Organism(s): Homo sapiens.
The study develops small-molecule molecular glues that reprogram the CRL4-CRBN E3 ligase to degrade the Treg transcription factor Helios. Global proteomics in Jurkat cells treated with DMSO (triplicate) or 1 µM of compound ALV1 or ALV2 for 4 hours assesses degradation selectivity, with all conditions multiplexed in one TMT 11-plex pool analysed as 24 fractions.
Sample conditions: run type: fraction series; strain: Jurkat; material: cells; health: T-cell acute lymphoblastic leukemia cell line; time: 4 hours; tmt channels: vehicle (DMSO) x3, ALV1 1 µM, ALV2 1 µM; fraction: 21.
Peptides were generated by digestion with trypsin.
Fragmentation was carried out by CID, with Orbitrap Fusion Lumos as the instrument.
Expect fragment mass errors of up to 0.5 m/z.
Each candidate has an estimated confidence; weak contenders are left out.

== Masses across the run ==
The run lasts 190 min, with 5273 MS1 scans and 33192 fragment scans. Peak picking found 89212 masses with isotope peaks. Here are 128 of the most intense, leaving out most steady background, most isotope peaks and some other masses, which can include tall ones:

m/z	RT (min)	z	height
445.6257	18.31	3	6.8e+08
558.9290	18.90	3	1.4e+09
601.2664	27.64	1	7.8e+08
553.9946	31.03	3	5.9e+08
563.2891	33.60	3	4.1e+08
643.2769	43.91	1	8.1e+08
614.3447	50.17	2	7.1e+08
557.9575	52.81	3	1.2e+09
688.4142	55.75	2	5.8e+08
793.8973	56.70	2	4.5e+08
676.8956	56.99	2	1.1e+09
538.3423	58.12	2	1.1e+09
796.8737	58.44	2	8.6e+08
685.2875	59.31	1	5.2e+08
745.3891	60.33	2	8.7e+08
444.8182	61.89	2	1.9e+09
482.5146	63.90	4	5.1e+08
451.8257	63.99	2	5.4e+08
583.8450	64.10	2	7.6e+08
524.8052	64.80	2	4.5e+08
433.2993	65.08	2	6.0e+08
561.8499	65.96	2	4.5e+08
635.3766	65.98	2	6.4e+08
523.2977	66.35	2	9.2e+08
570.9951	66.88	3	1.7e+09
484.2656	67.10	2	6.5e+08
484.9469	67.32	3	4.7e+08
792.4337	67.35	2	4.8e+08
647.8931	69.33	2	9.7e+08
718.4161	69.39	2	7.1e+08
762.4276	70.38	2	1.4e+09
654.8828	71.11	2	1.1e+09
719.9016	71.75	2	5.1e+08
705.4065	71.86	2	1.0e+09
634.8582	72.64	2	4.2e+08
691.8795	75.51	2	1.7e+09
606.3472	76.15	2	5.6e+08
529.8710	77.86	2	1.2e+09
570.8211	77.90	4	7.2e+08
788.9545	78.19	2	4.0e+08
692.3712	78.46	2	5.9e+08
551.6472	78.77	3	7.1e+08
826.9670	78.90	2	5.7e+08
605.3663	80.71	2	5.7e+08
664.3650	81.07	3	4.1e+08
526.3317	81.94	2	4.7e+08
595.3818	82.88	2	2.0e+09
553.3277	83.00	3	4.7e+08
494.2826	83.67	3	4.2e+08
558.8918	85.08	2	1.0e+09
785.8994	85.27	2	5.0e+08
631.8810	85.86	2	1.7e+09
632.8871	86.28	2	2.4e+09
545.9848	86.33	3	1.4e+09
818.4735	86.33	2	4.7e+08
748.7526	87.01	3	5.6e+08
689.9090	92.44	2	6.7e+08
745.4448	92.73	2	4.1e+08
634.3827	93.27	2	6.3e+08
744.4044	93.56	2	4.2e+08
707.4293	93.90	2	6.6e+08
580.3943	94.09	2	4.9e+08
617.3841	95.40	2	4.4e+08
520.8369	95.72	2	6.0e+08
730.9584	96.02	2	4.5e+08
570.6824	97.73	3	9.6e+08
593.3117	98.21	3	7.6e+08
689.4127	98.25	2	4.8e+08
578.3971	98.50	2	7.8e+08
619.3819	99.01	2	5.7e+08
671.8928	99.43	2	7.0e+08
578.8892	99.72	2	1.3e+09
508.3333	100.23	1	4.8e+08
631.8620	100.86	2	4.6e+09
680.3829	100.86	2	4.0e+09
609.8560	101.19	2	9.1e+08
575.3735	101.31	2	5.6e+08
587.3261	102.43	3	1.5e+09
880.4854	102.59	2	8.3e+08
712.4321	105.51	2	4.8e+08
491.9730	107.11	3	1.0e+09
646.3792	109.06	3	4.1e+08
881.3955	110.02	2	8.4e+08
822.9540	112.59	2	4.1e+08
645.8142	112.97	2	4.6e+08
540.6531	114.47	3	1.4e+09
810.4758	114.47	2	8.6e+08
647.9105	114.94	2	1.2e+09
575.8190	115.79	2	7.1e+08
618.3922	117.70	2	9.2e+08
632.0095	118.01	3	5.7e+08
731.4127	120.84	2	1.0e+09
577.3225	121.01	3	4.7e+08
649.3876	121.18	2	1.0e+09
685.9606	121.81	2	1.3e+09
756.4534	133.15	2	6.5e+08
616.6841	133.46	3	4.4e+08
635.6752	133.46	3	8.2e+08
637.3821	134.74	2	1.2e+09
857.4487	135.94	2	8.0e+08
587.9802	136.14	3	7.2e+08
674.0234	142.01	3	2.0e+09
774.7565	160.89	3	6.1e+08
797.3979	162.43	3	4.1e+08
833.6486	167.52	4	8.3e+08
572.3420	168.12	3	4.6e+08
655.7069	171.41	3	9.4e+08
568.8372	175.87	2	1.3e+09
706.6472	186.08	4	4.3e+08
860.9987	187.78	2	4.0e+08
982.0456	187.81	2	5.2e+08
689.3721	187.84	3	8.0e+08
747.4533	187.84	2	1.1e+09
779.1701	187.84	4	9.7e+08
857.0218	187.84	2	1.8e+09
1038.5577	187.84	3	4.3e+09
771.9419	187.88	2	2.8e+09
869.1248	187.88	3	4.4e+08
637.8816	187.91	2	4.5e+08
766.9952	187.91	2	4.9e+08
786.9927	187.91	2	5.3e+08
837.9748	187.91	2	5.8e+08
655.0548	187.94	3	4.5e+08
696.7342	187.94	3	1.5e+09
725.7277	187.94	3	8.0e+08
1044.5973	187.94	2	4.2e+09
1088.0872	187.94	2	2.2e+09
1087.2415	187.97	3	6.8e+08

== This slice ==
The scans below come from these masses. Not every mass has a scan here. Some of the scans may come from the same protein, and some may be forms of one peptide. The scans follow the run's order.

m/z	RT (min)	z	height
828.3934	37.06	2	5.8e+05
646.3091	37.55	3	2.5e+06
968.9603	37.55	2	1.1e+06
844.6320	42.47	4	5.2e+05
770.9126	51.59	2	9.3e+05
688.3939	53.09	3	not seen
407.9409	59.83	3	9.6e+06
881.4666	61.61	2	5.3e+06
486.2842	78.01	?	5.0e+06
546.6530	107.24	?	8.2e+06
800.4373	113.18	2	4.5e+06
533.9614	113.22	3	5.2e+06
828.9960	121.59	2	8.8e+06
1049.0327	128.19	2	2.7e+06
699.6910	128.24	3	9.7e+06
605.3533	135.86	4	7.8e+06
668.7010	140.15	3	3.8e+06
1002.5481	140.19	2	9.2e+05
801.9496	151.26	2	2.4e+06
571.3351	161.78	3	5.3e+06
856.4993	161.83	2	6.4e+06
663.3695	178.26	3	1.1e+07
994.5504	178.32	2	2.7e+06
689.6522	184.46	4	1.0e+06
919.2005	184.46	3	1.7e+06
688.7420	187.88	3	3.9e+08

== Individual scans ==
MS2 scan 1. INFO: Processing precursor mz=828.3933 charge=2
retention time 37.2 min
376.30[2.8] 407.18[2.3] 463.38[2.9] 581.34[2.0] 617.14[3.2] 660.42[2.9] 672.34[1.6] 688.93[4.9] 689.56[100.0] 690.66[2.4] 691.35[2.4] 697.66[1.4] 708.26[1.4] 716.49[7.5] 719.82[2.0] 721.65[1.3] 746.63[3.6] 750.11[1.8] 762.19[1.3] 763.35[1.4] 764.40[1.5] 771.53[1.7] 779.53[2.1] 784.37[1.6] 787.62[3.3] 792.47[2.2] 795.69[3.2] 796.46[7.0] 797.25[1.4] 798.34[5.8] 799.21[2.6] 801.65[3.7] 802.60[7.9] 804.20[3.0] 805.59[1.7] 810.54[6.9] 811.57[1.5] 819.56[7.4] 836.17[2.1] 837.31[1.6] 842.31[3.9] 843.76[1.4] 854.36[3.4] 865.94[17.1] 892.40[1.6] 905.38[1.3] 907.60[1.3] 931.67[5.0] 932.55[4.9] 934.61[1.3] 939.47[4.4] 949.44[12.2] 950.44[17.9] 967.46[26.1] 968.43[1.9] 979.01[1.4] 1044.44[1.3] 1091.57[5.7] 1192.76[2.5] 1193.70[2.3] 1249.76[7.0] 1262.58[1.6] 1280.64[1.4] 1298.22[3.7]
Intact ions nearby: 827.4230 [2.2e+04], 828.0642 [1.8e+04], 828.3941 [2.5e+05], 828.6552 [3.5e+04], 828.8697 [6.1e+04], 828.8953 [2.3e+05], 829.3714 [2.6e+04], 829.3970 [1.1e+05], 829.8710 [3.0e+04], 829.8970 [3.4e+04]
Likeliest peptide: NYEGTC(cam)EIPESK(tmt)
Probability: 99%
Source protein: Nuclear factor of activated T-cells, cytoplasmic 3 (NFATC3, Q12968)
Fragment assignments: 376.30 [y1] | 407.18 [b3] | 463.38 [y2] | 689.56 [y4] | 690.66 [y4 iso1] | 802.60 [y5] | 819.56 [precursor-H2O++] | 854.36 [b7] | 931.67 [y6] | 939.47 [a8] | 949.44 [b8-H2O] | 950.44 [b8-NH3] | 967.46 [b8] | 968.43 [b8 iso1] | 1091.57 [y7] | 1192.76 [y8] | 1249.76 [y9] | 1280.64 [b11]

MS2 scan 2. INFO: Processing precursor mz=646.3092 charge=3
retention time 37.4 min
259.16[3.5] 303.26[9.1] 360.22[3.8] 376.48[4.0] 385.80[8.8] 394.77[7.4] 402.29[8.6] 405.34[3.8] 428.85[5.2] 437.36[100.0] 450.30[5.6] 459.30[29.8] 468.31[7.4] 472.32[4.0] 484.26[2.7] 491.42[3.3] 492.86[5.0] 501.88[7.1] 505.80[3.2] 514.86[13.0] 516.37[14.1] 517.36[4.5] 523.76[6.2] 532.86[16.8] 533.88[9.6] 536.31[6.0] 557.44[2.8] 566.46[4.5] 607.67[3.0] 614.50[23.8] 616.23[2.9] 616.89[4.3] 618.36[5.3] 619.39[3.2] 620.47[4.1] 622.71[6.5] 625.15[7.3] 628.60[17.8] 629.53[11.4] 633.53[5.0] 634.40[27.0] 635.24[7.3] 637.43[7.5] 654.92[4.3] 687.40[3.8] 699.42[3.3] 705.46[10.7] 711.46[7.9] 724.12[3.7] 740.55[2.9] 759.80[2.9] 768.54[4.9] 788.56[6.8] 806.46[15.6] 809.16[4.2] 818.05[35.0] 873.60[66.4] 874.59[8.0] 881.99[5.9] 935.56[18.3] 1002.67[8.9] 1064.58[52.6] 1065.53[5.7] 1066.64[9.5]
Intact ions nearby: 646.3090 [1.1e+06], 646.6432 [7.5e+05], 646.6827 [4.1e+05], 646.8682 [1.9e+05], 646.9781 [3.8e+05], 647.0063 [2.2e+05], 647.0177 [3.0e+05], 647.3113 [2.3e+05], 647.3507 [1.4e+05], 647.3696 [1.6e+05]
Likeliest peptide: (tmt)-N(deam)GDTSTEEPM(ox)LNVQR
Probability: 95%
Source protein: Small ribosomal subunit protein mS34 (MRPS34, P82930)
Fragment assignments: 303.26 [y2] | 402.29 [b2 or y3] | 437.36 [y7++] | 459.30 [b7-H2O++] | 468.31 [b7++] | 501.88 [y8++] | 516.37 [y4] | 532.86 [b8++] | 566.46 [y9++] | 616.89 [y10++] | 618.36 [b4] | 629.53 [y5] | 654.92 [b10++] | 687.40 [b5-H2O] | 705.46 [b5] | 806.46 [b6] | 818.05 [b13++] | 873.60 [y7] | 874.59 [y7 iso1] | 881.99 [b14++] | 935.56 [b7] | 1002.67 [y8] | 1064.58 [b8] | 1065.53 [b8 iso1]

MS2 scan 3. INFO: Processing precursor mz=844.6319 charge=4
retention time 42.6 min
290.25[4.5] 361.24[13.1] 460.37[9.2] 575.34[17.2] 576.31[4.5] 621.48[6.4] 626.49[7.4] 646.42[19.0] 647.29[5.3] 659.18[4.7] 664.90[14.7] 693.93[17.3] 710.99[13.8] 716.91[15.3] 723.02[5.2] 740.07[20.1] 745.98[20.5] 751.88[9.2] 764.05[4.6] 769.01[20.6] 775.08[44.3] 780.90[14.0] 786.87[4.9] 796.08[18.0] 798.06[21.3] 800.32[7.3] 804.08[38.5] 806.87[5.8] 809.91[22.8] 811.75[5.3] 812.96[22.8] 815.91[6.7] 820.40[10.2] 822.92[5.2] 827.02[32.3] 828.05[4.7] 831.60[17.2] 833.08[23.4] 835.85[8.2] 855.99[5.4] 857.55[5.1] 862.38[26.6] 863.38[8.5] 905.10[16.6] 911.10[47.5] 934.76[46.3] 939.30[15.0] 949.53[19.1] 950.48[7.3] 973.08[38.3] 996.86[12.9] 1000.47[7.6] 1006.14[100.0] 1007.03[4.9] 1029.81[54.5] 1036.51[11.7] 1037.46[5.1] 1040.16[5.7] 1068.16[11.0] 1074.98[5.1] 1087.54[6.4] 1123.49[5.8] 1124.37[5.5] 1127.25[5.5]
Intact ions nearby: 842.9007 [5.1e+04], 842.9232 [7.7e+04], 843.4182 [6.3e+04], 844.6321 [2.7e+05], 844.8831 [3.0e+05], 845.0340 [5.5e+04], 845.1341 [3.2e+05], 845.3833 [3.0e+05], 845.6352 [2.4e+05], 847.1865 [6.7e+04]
Likeliest peptide: (tmt)-DVEHHPLLAENDNYDSSSSSSSEADVADR
Probability: 99%
Source protein: Palmitoyltransferase ZDHHC7 (ZDHHC7, Q9NXF8)
Fragment assignments: 290.25 [y2] | 361.24 [y3] | 460.37 [y4] | 575.34 [y5] | 576.31 [y5 iso1] | 621.48 [b9++] | 646.42 [y6] | 647.29 [y6 iso1] | 664.90 [b15+++] | 693.93 [b16+++] | 751.88 [b18+++] | 780.90 [b19+++] | 809.91 [b20+++] | 822.92 [y16-H2O++] | 857.55 [b13++] | 862.38 [y8] | 863.38 [y8 iso1] | 911.10 [b23+++] | 934.76 [b24+++] | 939.30 [b14++] | 949.53 [y9] | 950.48 [y9 iso1] | 973.08 [b25+++] | 996.86 [b15++] | 1006.14 [b26+++] | 1029.81 [b27+++] | 1036.51 [y10] | 1037.46 [y10 iso1] | 1040.16 [b16++] | 1068.16 [y20++ or b28+++] | 1123.49 [y11] | 1127.25 [b18++]

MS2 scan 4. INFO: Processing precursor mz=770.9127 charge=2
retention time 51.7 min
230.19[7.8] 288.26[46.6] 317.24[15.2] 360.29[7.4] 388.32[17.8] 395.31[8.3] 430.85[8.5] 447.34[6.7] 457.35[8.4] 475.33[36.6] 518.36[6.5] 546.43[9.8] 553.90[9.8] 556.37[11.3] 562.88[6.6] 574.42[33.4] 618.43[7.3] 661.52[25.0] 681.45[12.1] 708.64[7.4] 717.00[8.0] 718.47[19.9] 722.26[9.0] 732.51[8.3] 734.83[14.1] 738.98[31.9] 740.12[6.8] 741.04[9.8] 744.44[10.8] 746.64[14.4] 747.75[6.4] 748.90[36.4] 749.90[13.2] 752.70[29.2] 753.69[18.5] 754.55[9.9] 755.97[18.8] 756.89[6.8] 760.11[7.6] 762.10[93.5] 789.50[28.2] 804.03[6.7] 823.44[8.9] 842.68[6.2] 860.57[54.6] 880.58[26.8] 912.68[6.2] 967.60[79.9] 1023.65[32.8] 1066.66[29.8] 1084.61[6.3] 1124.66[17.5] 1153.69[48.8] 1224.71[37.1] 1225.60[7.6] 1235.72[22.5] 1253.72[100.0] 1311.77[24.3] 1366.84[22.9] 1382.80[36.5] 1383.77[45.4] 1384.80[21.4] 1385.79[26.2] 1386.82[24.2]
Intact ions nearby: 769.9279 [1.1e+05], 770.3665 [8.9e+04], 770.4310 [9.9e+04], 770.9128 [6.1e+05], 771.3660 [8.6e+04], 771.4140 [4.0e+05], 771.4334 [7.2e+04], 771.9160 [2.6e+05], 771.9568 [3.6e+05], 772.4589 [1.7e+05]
Likeliest peptide: (tmt)-SASVSGAAYTEIR
Probability: 99%
Source protein: Serine/threonine-protein kinase ATR (ATR, Q13535)
Fragment assignments: 288.26 [y2] | 317.24 [b1] | 360.29 [a2] | 388.32 [b2] | 447.34 [a3] | 457.35 [b3-H2O] | 475.33 [b3] | 518.36 [y4] | 546.43 [a4] | 556.37 [b4-H2O] | 574.42 [b4] | 661.52 [b5] | 681.45 [y5] | 718.47 [b6] | 762.10 [precursor-H2O++] | 789.50 [b7] | 823.44 [y7] | 842.68 [b8-H2O] | 860.57 [b8] | 880.58 [y8] | 967.60 [y9] | 1023.65 [b9] | 1066.66 [y10] | 1124.66 [b10] | 1153.69 [y11] | 1224.71 [y12] | 1225.60 [y12 iso1] | 1235.72 [b11-H2O] | 1253.72 [b11] | 1366.84 [b12]

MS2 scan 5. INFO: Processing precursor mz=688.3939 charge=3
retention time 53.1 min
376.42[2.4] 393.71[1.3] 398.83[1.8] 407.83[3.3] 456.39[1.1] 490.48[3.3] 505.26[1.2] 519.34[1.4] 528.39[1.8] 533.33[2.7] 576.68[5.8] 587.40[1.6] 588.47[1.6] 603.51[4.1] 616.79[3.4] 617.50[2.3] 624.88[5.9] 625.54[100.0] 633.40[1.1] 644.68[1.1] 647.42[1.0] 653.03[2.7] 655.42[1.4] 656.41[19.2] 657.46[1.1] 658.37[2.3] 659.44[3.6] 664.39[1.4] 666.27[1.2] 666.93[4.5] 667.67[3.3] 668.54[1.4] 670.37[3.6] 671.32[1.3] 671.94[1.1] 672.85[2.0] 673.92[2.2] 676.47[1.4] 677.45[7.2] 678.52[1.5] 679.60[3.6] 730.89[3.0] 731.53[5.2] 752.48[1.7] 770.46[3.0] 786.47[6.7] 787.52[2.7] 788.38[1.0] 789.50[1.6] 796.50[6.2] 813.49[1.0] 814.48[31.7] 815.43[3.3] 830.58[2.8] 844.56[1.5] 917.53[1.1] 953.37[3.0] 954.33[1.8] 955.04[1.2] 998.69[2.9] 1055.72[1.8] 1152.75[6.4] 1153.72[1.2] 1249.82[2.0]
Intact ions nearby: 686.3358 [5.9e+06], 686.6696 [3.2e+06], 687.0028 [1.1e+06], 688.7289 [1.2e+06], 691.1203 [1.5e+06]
Likeliest peptide: (tmt)-SSTATHPPGPAVQLNK(tmt)
Probability: 99%
Source protein: Ribosomal RNA processing protein 1 homolog B (RRP1B, Q14684)
Fragment assignments: 376.42 [y1] | 407.83 [b6++] | 490.48 [y2] | 533.33 [b9++] | 603.51 [y3] | 617.50 [b11++] | 625.54 [y10++] | 659.44 [b5-H2O] | 666.93 [b12++] | 677.45 [b5] | 678.52 [b5 iso1] | 730.89 [b13++] | 731.53 [y4] | 786.47 [a6] | 796.50 [b6-H2O] | 814.48 [b6] | 815.43 [b6 iso1] | 998.69 [y7] | 1055.72 [y8] | 1152.75 [y9] | 1153.72 [y9 iso1] | 1249.82 [y10]

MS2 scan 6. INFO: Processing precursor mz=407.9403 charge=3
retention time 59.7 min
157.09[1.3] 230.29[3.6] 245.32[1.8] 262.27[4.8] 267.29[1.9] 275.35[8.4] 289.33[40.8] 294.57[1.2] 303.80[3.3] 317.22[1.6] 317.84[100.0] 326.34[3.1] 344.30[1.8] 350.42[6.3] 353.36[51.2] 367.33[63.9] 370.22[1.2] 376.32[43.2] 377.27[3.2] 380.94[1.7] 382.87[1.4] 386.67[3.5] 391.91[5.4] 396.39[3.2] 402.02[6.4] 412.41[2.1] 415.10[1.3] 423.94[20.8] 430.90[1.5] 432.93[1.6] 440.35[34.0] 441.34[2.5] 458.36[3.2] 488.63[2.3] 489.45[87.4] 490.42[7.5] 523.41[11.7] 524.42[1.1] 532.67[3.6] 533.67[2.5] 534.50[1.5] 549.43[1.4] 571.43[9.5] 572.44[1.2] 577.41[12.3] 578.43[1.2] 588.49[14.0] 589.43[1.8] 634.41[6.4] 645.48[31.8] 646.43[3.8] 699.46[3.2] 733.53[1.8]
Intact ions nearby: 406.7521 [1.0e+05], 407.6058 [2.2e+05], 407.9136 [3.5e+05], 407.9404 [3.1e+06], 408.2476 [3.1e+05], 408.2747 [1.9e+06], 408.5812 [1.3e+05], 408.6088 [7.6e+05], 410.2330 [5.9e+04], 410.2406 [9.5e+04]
Likeliest peptide: (tmt)-PLHGVLK(tmt)
Probability: 98%
Source protein: Ribosomal RNA processing protein 1 homolog B (RRP1B, Q14684)
Fragment assignments: 289.33 [b3++] | 317.84 [b4++] | 367.33 [b5++] | 376.32 [y1] | 377.27 [y1 iso1] | 391.91 [y5++] | 412.41 [a2] | 423.94 [b6++] | 440.35 [b2] | 441.34 [b2 iso1] | 489.45 [y2] | 490.42 [y2 iso1] | 571.43 [y3-NH3] | 572.44 [y3-NH3 iso1] | 577.41 [b3] | 578.43 [b3 iso1] | 588.49 [y3] | 589.43 [y3 iso1] | 634.41 [b4] | 645.48 [y4] | 646.43 [y4 iso1] | 733.53 [b5]

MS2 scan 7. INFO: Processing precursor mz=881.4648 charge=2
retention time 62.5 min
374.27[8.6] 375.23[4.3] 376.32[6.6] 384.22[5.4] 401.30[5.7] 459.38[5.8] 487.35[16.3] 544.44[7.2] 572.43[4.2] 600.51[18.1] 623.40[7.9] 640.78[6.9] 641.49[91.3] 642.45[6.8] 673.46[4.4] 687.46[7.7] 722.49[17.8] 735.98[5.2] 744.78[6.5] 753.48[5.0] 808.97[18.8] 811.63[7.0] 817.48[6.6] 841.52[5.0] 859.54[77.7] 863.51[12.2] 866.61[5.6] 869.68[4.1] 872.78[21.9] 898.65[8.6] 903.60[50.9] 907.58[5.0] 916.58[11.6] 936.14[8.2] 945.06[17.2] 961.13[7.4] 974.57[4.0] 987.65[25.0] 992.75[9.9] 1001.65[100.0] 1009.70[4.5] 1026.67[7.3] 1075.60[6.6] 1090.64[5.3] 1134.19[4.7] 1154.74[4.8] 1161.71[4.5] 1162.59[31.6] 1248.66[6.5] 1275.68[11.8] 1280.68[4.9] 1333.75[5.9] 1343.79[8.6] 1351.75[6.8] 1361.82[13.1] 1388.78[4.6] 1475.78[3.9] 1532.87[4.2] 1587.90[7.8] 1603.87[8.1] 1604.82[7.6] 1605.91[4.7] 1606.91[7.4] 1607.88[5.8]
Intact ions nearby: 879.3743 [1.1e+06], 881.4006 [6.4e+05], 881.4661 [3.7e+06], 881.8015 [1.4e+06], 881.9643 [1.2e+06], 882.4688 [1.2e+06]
Likeliest peptide: (tmt)-GSLISTDSGNSLPER
Probability: 99%
Source protein: Dedicator of cytokinesis protein 9 (DOCK9, Q9BZ29)
Fragment assignments: 374.27 [b2] | 384.22 [y3-NH3] | 401.30 [y3] | 459.38 [a3] | 487.35 [b3] | 572.43 [a4] | 600.51 [b4] | 687.46 [b5] | 841.52 [y8-H2O] | 859.54 [y8] | 872.78 [precursor-H2O++] | 903.60 [b7] | 974.57 [y9] | 1075.60 [y10] | 1161.71 [b10] | 1162.59 [y11] | 1248.66 [b11] | 1275.68 [y12] | 1333.75 [a12] | 1343.79 [b12-H2O] | 1361.82 [b12] | 1388.78 [y13] | 1475.78 [y14] | 1587.90 [b14]

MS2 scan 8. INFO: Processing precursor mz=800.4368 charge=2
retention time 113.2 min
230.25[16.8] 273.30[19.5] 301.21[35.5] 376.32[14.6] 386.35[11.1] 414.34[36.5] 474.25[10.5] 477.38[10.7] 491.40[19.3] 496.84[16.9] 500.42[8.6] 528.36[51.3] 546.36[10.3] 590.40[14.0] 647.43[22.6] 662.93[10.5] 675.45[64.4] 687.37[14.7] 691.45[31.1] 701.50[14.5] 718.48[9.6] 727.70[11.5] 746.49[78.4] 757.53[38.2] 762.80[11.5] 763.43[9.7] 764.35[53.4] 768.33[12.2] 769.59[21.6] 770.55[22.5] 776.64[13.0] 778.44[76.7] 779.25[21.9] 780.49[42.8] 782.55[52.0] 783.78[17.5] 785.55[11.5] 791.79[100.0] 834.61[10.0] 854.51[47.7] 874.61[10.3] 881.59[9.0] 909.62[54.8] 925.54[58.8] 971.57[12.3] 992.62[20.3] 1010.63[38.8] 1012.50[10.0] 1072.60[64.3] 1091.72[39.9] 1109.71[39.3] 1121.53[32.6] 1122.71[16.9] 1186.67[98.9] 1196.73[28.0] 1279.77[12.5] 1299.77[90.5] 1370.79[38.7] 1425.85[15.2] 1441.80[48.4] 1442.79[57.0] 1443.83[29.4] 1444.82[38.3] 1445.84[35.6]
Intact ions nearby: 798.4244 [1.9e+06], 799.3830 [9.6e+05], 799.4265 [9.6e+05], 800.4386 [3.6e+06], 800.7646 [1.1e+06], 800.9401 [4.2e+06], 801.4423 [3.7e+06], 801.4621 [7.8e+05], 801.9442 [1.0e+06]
Likeliest peptide: (tmt)-ALNFAYTVSTQR
Probability: 99%
Source protein: Germinal-center associated nuclear protein (MCM3AP, O60318)
Fragment assignments: 273.30 [a1] | 301.21 [b1] | 386.35 [a2] | 414.34 [b2] | 474.25 [y4-NH3] | 491.40 [y4] | 500.42 [a3] | 528.36 [b3] | 590.40 [y5] | 647.43 [a4] | 675.45 [b4] | 691.45 [y6] | 718.48 [a5] | 746.49 [b5] | 791.79 [precursor-H2O++] | 854.51 [y7] | 881.59 [a6] | 909.62 [b6] | 925.54 [y8] | 992.62 [b7-H2O] | 1010.63 [b7] | 1072.60 [y9] | 1091.72 [b8-H2O] | 1109.71 [b8] | 1186.67 [y10] | 1196.73 [b9] | 1279.77 [b10-H2O] | 1299.77 [y11] | 1425.85 [b11]

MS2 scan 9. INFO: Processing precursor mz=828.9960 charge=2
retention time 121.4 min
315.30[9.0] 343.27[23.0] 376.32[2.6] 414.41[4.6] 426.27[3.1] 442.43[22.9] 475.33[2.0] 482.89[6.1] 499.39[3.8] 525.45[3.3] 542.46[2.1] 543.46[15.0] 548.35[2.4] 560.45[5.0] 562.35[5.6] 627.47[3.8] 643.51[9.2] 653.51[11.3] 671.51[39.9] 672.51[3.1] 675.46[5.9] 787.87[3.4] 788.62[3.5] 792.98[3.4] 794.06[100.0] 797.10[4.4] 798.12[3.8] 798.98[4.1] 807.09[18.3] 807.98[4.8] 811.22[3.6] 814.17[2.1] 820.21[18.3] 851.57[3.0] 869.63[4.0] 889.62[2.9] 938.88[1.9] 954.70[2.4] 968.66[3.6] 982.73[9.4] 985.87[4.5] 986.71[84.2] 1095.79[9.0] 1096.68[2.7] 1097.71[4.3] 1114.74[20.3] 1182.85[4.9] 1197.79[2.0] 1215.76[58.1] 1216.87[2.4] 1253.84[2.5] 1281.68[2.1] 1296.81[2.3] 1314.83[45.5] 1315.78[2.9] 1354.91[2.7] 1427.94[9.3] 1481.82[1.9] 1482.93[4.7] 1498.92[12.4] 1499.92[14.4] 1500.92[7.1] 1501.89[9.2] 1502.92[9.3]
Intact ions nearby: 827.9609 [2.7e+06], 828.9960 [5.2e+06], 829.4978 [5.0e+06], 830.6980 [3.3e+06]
Likeliest peptide: (tmt)-LVTQPTLLSATAGR
Probability: 99%
Source protein: AT-rich interactive domain-containing protein 3B (ARID3B, Q8IVW6)
Fragment assignments: 315.30 [a1] | 343.27 [b1] | 414.41 [a2] | 442.43 [b2] | 475.33 [y5] | 525.45 [b3-H2O] | 543.46 [b3] | 562.35 [y6] | 643.51 [a4] | 653.51 [b4-H2O] | 671.51 [b4] | 672.51 [b4 iso1] | 675.46 [y7] | 788.62 [y8] | 820.21 [precursor-H2O++] | 851.57 [b6-H2O] | 869.63 [b6] | 889.62 [y9] | 954.70 [a7] | 968.66 [y10-H2O] | 982.73 [b7] | 986.71 [y10] | 1095.79 [b8] | 1097.71 [y11-NH3] | 1114.74 [y11] | 1182.85 [b9] | 1197.79 [y12-H2O] | 1215.76 [y12] | 1216.87 [y12 iso1] | 1253.84 [b10] | 1296.81 [y13-H2O] | 1314.83 [y13] | 1315.78 [y13 iso1] | 1354.91 [b11] | 1482.93 [b13]

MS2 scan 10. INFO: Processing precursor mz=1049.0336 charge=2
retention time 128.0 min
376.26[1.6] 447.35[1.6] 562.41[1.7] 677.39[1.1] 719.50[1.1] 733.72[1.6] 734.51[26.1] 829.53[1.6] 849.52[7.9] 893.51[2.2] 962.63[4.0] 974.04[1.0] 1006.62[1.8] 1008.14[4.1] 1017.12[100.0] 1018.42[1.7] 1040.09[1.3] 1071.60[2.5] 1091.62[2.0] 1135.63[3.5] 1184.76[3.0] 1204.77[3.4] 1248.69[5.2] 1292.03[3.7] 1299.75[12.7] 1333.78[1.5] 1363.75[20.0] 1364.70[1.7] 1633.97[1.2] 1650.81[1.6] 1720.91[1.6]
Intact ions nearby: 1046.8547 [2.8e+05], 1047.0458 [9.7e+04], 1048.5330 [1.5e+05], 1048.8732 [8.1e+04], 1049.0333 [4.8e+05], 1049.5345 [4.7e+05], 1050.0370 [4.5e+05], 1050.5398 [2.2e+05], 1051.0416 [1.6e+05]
Likeliest peptide: (tmt)-M(ox)SGGWELELN(deam)GTEAK(tmt)
Probability: 99%
Source protein: Complement component 1 Q subcomponent-binding protein, mitochondrial (C1QBP, Q07021)
Fragment assignments: 376.26 [y1] | 447.35 [y2] | 677.39 [y4] | 734.51 [y5] | 849.52 [y6] | 893.51 [b6] | 962.63 [y7] | 1006.62 [b7] | 1091.62 [y8] | 1135.63 [b8] | 1204.77 [y9] | 1248.69 [b9] | 1363.75 [b10] | 1364.70 [b10 iso1] | 1650.81 [b13]

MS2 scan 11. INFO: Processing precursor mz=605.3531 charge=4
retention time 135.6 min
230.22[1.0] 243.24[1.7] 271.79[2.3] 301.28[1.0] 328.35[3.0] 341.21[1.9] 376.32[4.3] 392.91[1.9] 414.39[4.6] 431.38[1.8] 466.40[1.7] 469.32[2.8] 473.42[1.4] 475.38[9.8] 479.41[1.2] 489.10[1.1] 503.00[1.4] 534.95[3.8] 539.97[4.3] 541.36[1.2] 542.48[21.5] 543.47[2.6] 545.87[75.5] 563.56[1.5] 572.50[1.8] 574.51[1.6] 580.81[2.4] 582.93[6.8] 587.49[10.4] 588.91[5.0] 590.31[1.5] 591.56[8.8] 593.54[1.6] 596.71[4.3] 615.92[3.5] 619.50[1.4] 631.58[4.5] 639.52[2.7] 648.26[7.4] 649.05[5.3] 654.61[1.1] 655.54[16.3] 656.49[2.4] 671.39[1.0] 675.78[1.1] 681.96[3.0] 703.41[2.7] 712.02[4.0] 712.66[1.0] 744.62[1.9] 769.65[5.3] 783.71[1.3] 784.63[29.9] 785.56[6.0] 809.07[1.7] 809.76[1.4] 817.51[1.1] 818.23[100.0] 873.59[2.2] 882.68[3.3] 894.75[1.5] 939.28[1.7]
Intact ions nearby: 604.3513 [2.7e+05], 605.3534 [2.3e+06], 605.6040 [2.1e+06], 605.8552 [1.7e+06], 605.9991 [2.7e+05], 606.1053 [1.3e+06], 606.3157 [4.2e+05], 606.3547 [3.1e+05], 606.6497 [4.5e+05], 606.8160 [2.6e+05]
Likeliest peptide: (tmt)-AIQLEPDQIIHYHGVVK(tmt)
Probability: 99%
Source protein: Serine/threonine-protein kinase ATR (ATR, Q13535)
Fragment assignments: 376.32 [y1] | 414.39 [b2] | 475.38 [y2] | 534.95 [y7++] | 542.48 [b3] | 543.47 [b3 iso1] | 545.87 [y12+++] | 591.56 [y8++] | 631.58 [y4] | 655.54 [b4] | 656.49 [b4 iso1] | 712.02 [y10++] | 769.65 [y11++] | 784.63 [b5] | 785.56 [b5 iso1] | 818.23 [y12++] | 873.59 [y13-H2O++] | 882.68 [y13++]

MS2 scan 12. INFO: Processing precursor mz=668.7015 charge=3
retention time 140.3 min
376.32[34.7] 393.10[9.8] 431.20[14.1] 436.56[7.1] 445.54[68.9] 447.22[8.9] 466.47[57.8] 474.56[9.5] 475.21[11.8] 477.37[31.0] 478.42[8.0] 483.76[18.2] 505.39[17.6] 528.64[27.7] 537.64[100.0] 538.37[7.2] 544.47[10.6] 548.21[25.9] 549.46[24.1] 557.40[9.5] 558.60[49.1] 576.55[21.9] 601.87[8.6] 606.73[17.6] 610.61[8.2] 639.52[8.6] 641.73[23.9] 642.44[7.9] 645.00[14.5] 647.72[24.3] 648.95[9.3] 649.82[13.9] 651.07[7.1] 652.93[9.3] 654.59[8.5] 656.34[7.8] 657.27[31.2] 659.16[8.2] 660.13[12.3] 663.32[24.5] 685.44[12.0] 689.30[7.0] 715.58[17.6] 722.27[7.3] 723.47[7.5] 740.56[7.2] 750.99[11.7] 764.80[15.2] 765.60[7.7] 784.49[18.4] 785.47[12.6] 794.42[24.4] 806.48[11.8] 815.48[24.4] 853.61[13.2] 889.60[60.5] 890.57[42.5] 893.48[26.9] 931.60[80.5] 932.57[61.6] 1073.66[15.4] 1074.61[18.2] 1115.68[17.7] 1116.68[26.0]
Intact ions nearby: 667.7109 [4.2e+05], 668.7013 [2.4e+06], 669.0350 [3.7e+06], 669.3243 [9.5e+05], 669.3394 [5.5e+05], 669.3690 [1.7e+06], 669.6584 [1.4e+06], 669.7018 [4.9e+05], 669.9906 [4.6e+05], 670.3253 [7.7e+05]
Likeliest peptide: (tmt)-LLAEAGM(ox)PSPEWTK(tmt)
Probability: 99%
Source protein: Pseudouridylate synthase TRUB1 (TRUB1, Q8WWH5)
Fragment assignments: 376.32 [y1] | 445.54 [y5++] | 466.47 [b7++] | 477.37 [y2] | 478.42 [y2 iso1] | 537.64 [y7++] | 549.46 [b9-H2O++] | 558.60 [b9++] | 639.52 [y9++] | 656.34 [b4] | 784.49 [b6] | 889.60 [y5] | 890.57 [y5 iso1] | 931.60 [b7] | 932.57 [b7 iso1] | 1073.66 [y7] | 1115.68 [b9]

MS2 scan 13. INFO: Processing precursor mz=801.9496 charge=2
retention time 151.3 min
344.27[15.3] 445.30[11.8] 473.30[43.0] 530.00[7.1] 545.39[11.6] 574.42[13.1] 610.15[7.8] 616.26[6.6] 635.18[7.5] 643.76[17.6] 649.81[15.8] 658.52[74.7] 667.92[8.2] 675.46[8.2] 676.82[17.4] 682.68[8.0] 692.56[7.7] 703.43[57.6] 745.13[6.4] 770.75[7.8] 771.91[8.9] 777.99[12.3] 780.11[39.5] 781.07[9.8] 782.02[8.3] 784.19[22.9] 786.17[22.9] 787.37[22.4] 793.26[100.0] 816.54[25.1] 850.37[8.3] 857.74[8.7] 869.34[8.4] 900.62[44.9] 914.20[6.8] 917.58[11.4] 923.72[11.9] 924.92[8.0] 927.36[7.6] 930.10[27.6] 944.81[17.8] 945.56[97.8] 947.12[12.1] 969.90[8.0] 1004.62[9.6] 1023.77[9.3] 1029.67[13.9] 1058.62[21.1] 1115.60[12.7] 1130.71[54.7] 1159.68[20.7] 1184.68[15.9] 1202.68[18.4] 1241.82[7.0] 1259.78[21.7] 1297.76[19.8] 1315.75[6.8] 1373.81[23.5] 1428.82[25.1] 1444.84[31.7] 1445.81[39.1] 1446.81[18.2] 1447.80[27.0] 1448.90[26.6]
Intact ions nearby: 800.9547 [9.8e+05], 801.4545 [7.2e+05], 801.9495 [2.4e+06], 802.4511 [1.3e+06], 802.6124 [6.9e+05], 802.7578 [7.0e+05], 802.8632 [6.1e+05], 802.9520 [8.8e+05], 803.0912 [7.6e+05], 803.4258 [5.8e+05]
Likeliest peptide: (tmt)-NETEIELGSLLR
Probability: 99%
Source protein: Serine/threonine-protein kinase ATR (ATR, Q13535)
Fragment assignments: 344.27 [b1] | 445.30 [a2] | 473.30 [b2] | 545.39 [y5] | 574.42 [b3] | 658.52 [y6] | 675.46 [a4] | 703.43 [b4] | 793.26 [precursor-H2O++] | 816.54 [b5] | 900.62 [y8] | 917.58 [a6] | 945.56 [b6] | 1029.67 [y9] | 1058.62 [b7] | 1115.60 [b8] | 1130.71 [y10] | 1184.68 [b9-H2O] | 1202.68 [b9] | 1241.82 [y11-H2O] | 1259.78 [y11] | 1297.76 [b10-H2O] | 1315.75 [b10] | 1428.82 [b11]

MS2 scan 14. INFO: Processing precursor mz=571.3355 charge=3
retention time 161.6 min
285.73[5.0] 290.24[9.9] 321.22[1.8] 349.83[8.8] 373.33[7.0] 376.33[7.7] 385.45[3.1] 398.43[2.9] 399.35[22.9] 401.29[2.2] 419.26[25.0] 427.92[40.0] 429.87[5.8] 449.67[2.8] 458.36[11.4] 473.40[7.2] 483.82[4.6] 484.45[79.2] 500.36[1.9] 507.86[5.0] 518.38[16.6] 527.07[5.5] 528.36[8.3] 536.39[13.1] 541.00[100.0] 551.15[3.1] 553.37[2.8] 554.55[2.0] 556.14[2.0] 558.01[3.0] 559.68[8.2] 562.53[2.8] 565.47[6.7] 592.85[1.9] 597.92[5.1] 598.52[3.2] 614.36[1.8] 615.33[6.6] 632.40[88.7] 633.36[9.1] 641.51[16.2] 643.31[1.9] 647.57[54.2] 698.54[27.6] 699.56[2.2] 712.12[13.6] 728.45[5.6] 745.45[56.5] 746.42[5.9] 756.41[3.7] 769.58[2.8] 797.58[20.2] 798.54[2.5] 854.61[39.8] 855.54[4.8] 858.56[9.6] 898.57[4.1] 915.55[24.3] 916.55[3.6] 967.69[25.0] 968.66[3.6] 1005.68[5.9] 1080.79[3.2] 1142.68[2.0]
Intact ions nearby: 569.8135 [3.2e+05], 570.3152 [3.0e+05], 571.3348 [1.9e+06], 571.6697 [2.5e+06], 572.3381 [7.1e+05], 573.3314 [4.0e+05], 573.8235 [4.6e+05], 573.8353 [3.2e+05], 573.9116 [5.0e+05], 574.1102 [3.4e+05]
Likeliest peptide: (tmt)-QGLIGVGLINVEDR
Probability: 99%
Source protein: Protein strawberry notch homolog 1 (SBNO1, A3KN83)
Fragment assignments: 290.24 [y2] | 349.83 [b5++] | 373.33 [y6++] | 399.35 [b6++] | 401.29 [y3-H2O] | 419.26 [y3] | 427.92 [b7++] | 429.87 [y7++] | 458.36 [y8++] | 484.45 [b8++] | 507.86 [y9++] | 518.38 [y4] | 528.36 [b3] | 536.39 [y10++] | 541.00 [b9++] | 597.92 [b10++] | 615.33 [y5-NH3] | 632.40 [y5] | 633.36 [y5 iso1] | 641.51 [b4] | 647.57 [b11++] | 698.54 [b5] | 699.56 [b5 iso1] | 712.12 [b12++] | 728.45 [y6-NH3] | 745.45 [y6] | 746.42 [y6 iso1] | 797.58 [b6] | 798.54 [b6 iso1] | 854.61 [b7] | 855.54 [b7 iso1] | 858.56 [y7] | 898.57 [y8-NH3] | 915.55 [y8] | 916.55 [y8 iso1] | 967.69 [b8] | 968.66 [b8 iso1] | 1080.79 [b9]

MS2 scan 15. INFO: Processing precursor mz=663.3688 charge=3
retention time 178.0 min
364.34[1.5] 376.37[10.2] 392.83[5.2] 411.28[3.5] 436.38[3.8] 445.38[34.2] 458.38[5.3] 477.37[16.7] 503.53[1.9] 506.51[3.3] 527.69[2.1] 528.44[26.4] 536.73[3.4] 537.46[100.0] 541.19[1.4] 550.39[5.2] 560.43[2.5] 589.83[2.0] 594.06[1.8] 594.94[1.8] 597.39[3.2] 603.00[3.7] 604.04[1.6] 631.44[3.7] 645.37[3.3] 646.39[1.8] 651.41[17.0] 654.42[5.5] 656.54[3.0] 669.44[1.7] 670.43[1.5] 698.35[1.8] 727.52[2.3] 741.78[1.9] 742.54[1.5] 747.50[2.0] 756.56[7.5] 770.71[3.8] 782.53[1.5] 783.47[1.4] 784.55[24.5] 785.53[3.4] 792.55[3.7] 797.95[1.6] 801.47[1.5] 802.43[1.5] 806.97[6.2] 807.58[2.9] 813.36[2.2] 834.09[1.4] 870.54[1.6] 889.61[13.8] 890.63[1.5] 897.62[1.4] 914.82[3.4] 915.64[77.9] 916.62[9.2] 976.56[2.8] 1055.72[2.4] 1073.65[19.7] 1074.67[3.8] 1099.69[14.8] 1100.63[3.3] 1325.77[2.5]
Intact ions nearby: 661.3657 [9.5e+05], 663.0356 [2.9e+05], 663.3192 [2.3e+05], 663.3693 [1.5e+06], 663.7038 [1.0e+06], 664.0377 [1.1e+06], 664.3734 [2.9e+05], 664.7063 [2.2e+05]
Compared with scan 12, this peptide measures about 16.00 Da lighter. Recurring here: that scan's b4, b6, y1, y2, y5, y5++, y7 and y7++. Moved by the same mass, divided by the ion's charge: that scan's b7 to 915.64, b7++ to 458.38, b9 to 1099.69, b9++ to 550.39, y9++ to 631.44.
Likeliest peptide: (tmt)-LLAEAGMPSPEWTK(tmt)
Probability: 99%
Source protein: Pseudouridylate synthase TRUB1 (TRUB1, Q8WWH5)
Fragment assignments: 376.37 [y1] | 445.38 [y5++] | 458.38 [b7++] | 477.37 [y2] | 528.44 [y7-H2O++] | 537.46 [y7++] | 550.39 [b9++] | 603.00 [y8++] | 631.44 [y9++] | 645.37 [y3-H2O] | 646.39 [y3-H2O iso1] | 654.42 [b11-H2O++] | 656.54 [b4] | 727.52 [b5] | 747.50 [b12-H2O++] | 784.55 [b6] | 785.53 [b6 iso1] | 792.55 [y4] | 806.97 [b13++] | 889.61 [y5] | 890.63 [y5 iso1] | 915.64 [b7] | 916.62 [b7 iso1] | 976.56 [y6] | 1055.72 [y7-H2O] | 1073.65 [y7] | 1074.67 [y7 iso1] | 1099.69 [b9] | 1100.63 [b9 iso1] | 1325.77 [b11]

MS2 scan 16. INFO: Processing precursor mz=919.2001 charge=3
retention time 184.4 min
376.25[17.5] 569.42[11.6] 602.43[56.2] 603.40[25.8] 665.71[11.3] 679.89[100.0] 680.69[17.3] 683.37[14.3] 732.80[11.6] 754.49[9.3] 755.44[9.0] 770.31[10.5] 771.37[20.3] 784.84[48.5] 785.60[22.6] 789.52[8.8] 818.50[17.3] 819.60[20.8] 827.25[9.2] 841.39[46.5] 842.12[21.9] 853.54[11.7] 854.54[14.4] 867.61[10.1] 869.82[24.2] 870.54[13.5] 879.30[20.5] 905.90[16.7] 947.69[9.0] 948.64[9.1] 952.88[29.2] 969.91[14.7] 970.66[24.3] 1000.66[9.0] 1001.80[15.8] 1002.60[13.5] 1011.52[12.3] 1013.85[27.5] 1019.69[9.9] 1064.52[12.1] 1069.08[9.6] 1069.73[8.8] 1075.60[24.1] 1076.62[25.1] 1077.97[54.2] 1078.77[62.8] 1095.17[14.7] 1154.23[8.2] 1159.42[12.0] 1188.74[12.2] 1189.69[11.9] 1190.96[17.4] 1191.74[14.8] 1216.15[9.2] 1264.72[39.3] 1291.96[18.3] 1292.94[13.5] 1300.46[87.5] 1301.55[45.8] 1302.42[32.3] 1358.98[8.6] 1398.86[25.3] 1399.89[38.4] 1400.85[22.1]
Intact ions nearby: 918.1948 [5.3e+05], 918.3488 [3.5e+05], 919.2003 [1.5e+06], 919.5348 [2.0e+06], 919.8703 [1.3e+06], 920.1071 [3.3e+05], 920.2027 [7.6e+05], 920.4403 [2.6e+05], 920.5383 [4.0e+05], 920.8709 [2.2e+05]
Likeliest peptide: (tmt)-PLENAVFK(tmt)PILGAESEPEK(tmt)
Probability: 99%
Source protein: Germinal-center associated nuclear protein (MCM3AP, O60318)
Fragment assignments: 376.25 [y1] | 569.42 [b3] | 602.43 [y3] | 603.40 [y3 iso1] | 679.89 [b8++] | 683.37 [b4] | 754.49 [b5] | 784.84 [b10++] | 818.50 [y5] | 841.39 [b11++] | 853.54 [b6] | 869.82 [b12++ or y12-H2O++] | 947.69 [y6] | 969.91 [b14++] | 1000.66 [b7] | 1001.80 [y14++] | 1075.60 [y8] | 1077.97 [b16++] | 1188.74 [y9] | 1190.96 [b18++] | 1398.86 [y11]

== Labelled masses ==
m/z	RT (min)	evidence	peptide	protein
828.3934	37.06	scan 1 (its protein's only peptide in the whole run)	NYEGTC(cam)EIPESK(tmt)	NFATC3 (rests on one peptide)
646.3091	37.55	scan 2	(tmt)-N(deam)GDTSTEEPM(ox)LNVQR	MRPS34
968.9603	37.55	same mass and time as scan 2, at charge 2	(tmt)-N(deam)GDTSTEEPM(ox)LNVQR	MRPS34
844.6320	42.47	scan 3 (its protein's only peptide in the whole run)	(tmt)-DVEHHPLLAENDNYDSSSSSSSEADVADR	ZDHHC7 (rests on one peptide)
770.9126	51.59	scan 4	(tmt)-SASVSGAAYTEIR	ATR
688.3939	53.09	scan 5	(tmt)-SSTATHPPGPAVQLNK(tmt)	RRP1B
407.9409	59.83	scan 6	(tmt)-PLHGVLK(tmt)	RRP1B
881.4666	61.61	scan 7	(tmt)-GSLISTDSGNSLPER	DOCK9
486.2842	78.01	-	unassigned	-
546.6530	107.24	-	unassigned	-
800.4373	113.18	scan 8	(tmt)-ALNFAYTVSTQR	MCM3AP
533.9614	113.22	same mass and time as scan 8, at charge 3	(tmt)-ALNFAYTVSTQR	MCM3AP
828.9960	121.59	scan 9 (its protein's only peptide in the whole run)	(tmt)-LVTQPTLLSATAGR	ARID3B (rests on one peptide)
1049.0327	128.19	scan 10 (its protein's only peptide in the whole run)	(tmt)-M(ox)SGGWELELN(deam)GTEAK(tmt)	C1QBP (rests on one peptide)
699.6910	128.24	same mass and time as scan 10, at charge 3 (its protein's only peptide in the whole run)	(tmt)-M(ox)SGGWELELN(deam)GTEAK(tmt)	C1QBP (rests on one peptide)
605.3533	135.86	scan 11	(tmt)-AIQLEPDQIIHYHGVVK(tmt)	ATR
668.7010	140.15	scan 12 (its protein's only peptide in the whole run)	(tmt)-LLAEAGM(ox)PSPEWTK(tmt)	TRUB1 (rests on one peptide)
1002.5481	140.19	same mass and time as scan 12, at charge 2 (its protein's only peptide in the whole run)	(tmt)-LLAEAGM(ox)PSPEWTK(tmt)	TRUB1 (rests on one peptide)
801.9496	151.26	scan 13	(tmt)-NETEIELGSLLR	ATR
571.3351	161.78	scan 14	(tmt)-QGLIGVGLINVEDR	SBNO1
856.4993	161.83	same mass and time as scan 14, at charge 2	(tmt)-QGLIGVGLINVEDR	SBNO1
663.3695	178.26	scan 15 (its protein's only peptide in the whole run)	(tmt)-LLAEAGMPSPEWTK(tmt)	TRUB1 (rests on one peptide)
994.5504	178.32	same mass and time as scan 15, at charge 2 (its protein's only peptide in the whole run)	(tmt)-LLAEAGMPSPEWTK(tmt)	TRUB1 (rests on one peptide)
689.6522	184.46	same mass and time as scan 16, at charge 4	(tmt)-PLENAVFK(tmt)PILGAESEPEK(tmt)	MCM3AP
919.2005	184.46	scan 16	(tmt)-PLENAVFK(tmt)PILGAESEPEK(tmt)	MCM3AP
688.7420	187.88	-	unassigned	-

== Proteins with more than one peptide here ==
- Scans 4, 11 and 13: 3 peptides of Serine/threonine-protein kinase ATR (ATR, Q13535). These scans cover residues 900-912, 1058-1069 and 1725-1741 of its 2644 residues.
- Scans 5 and 6: 2 peptides of Ribosomal RNA processing protein 1 homolog B (RRP1B, Q14684). These scans cover residues 661-676 and 721-727 of its 758 residues.
- Scans 8 and 16: 2 peptides of Germinal-center associated nuclear protein (MCM3AP, O60318). These scans cover residues 148-166 and 884-895 of its 1980 residues.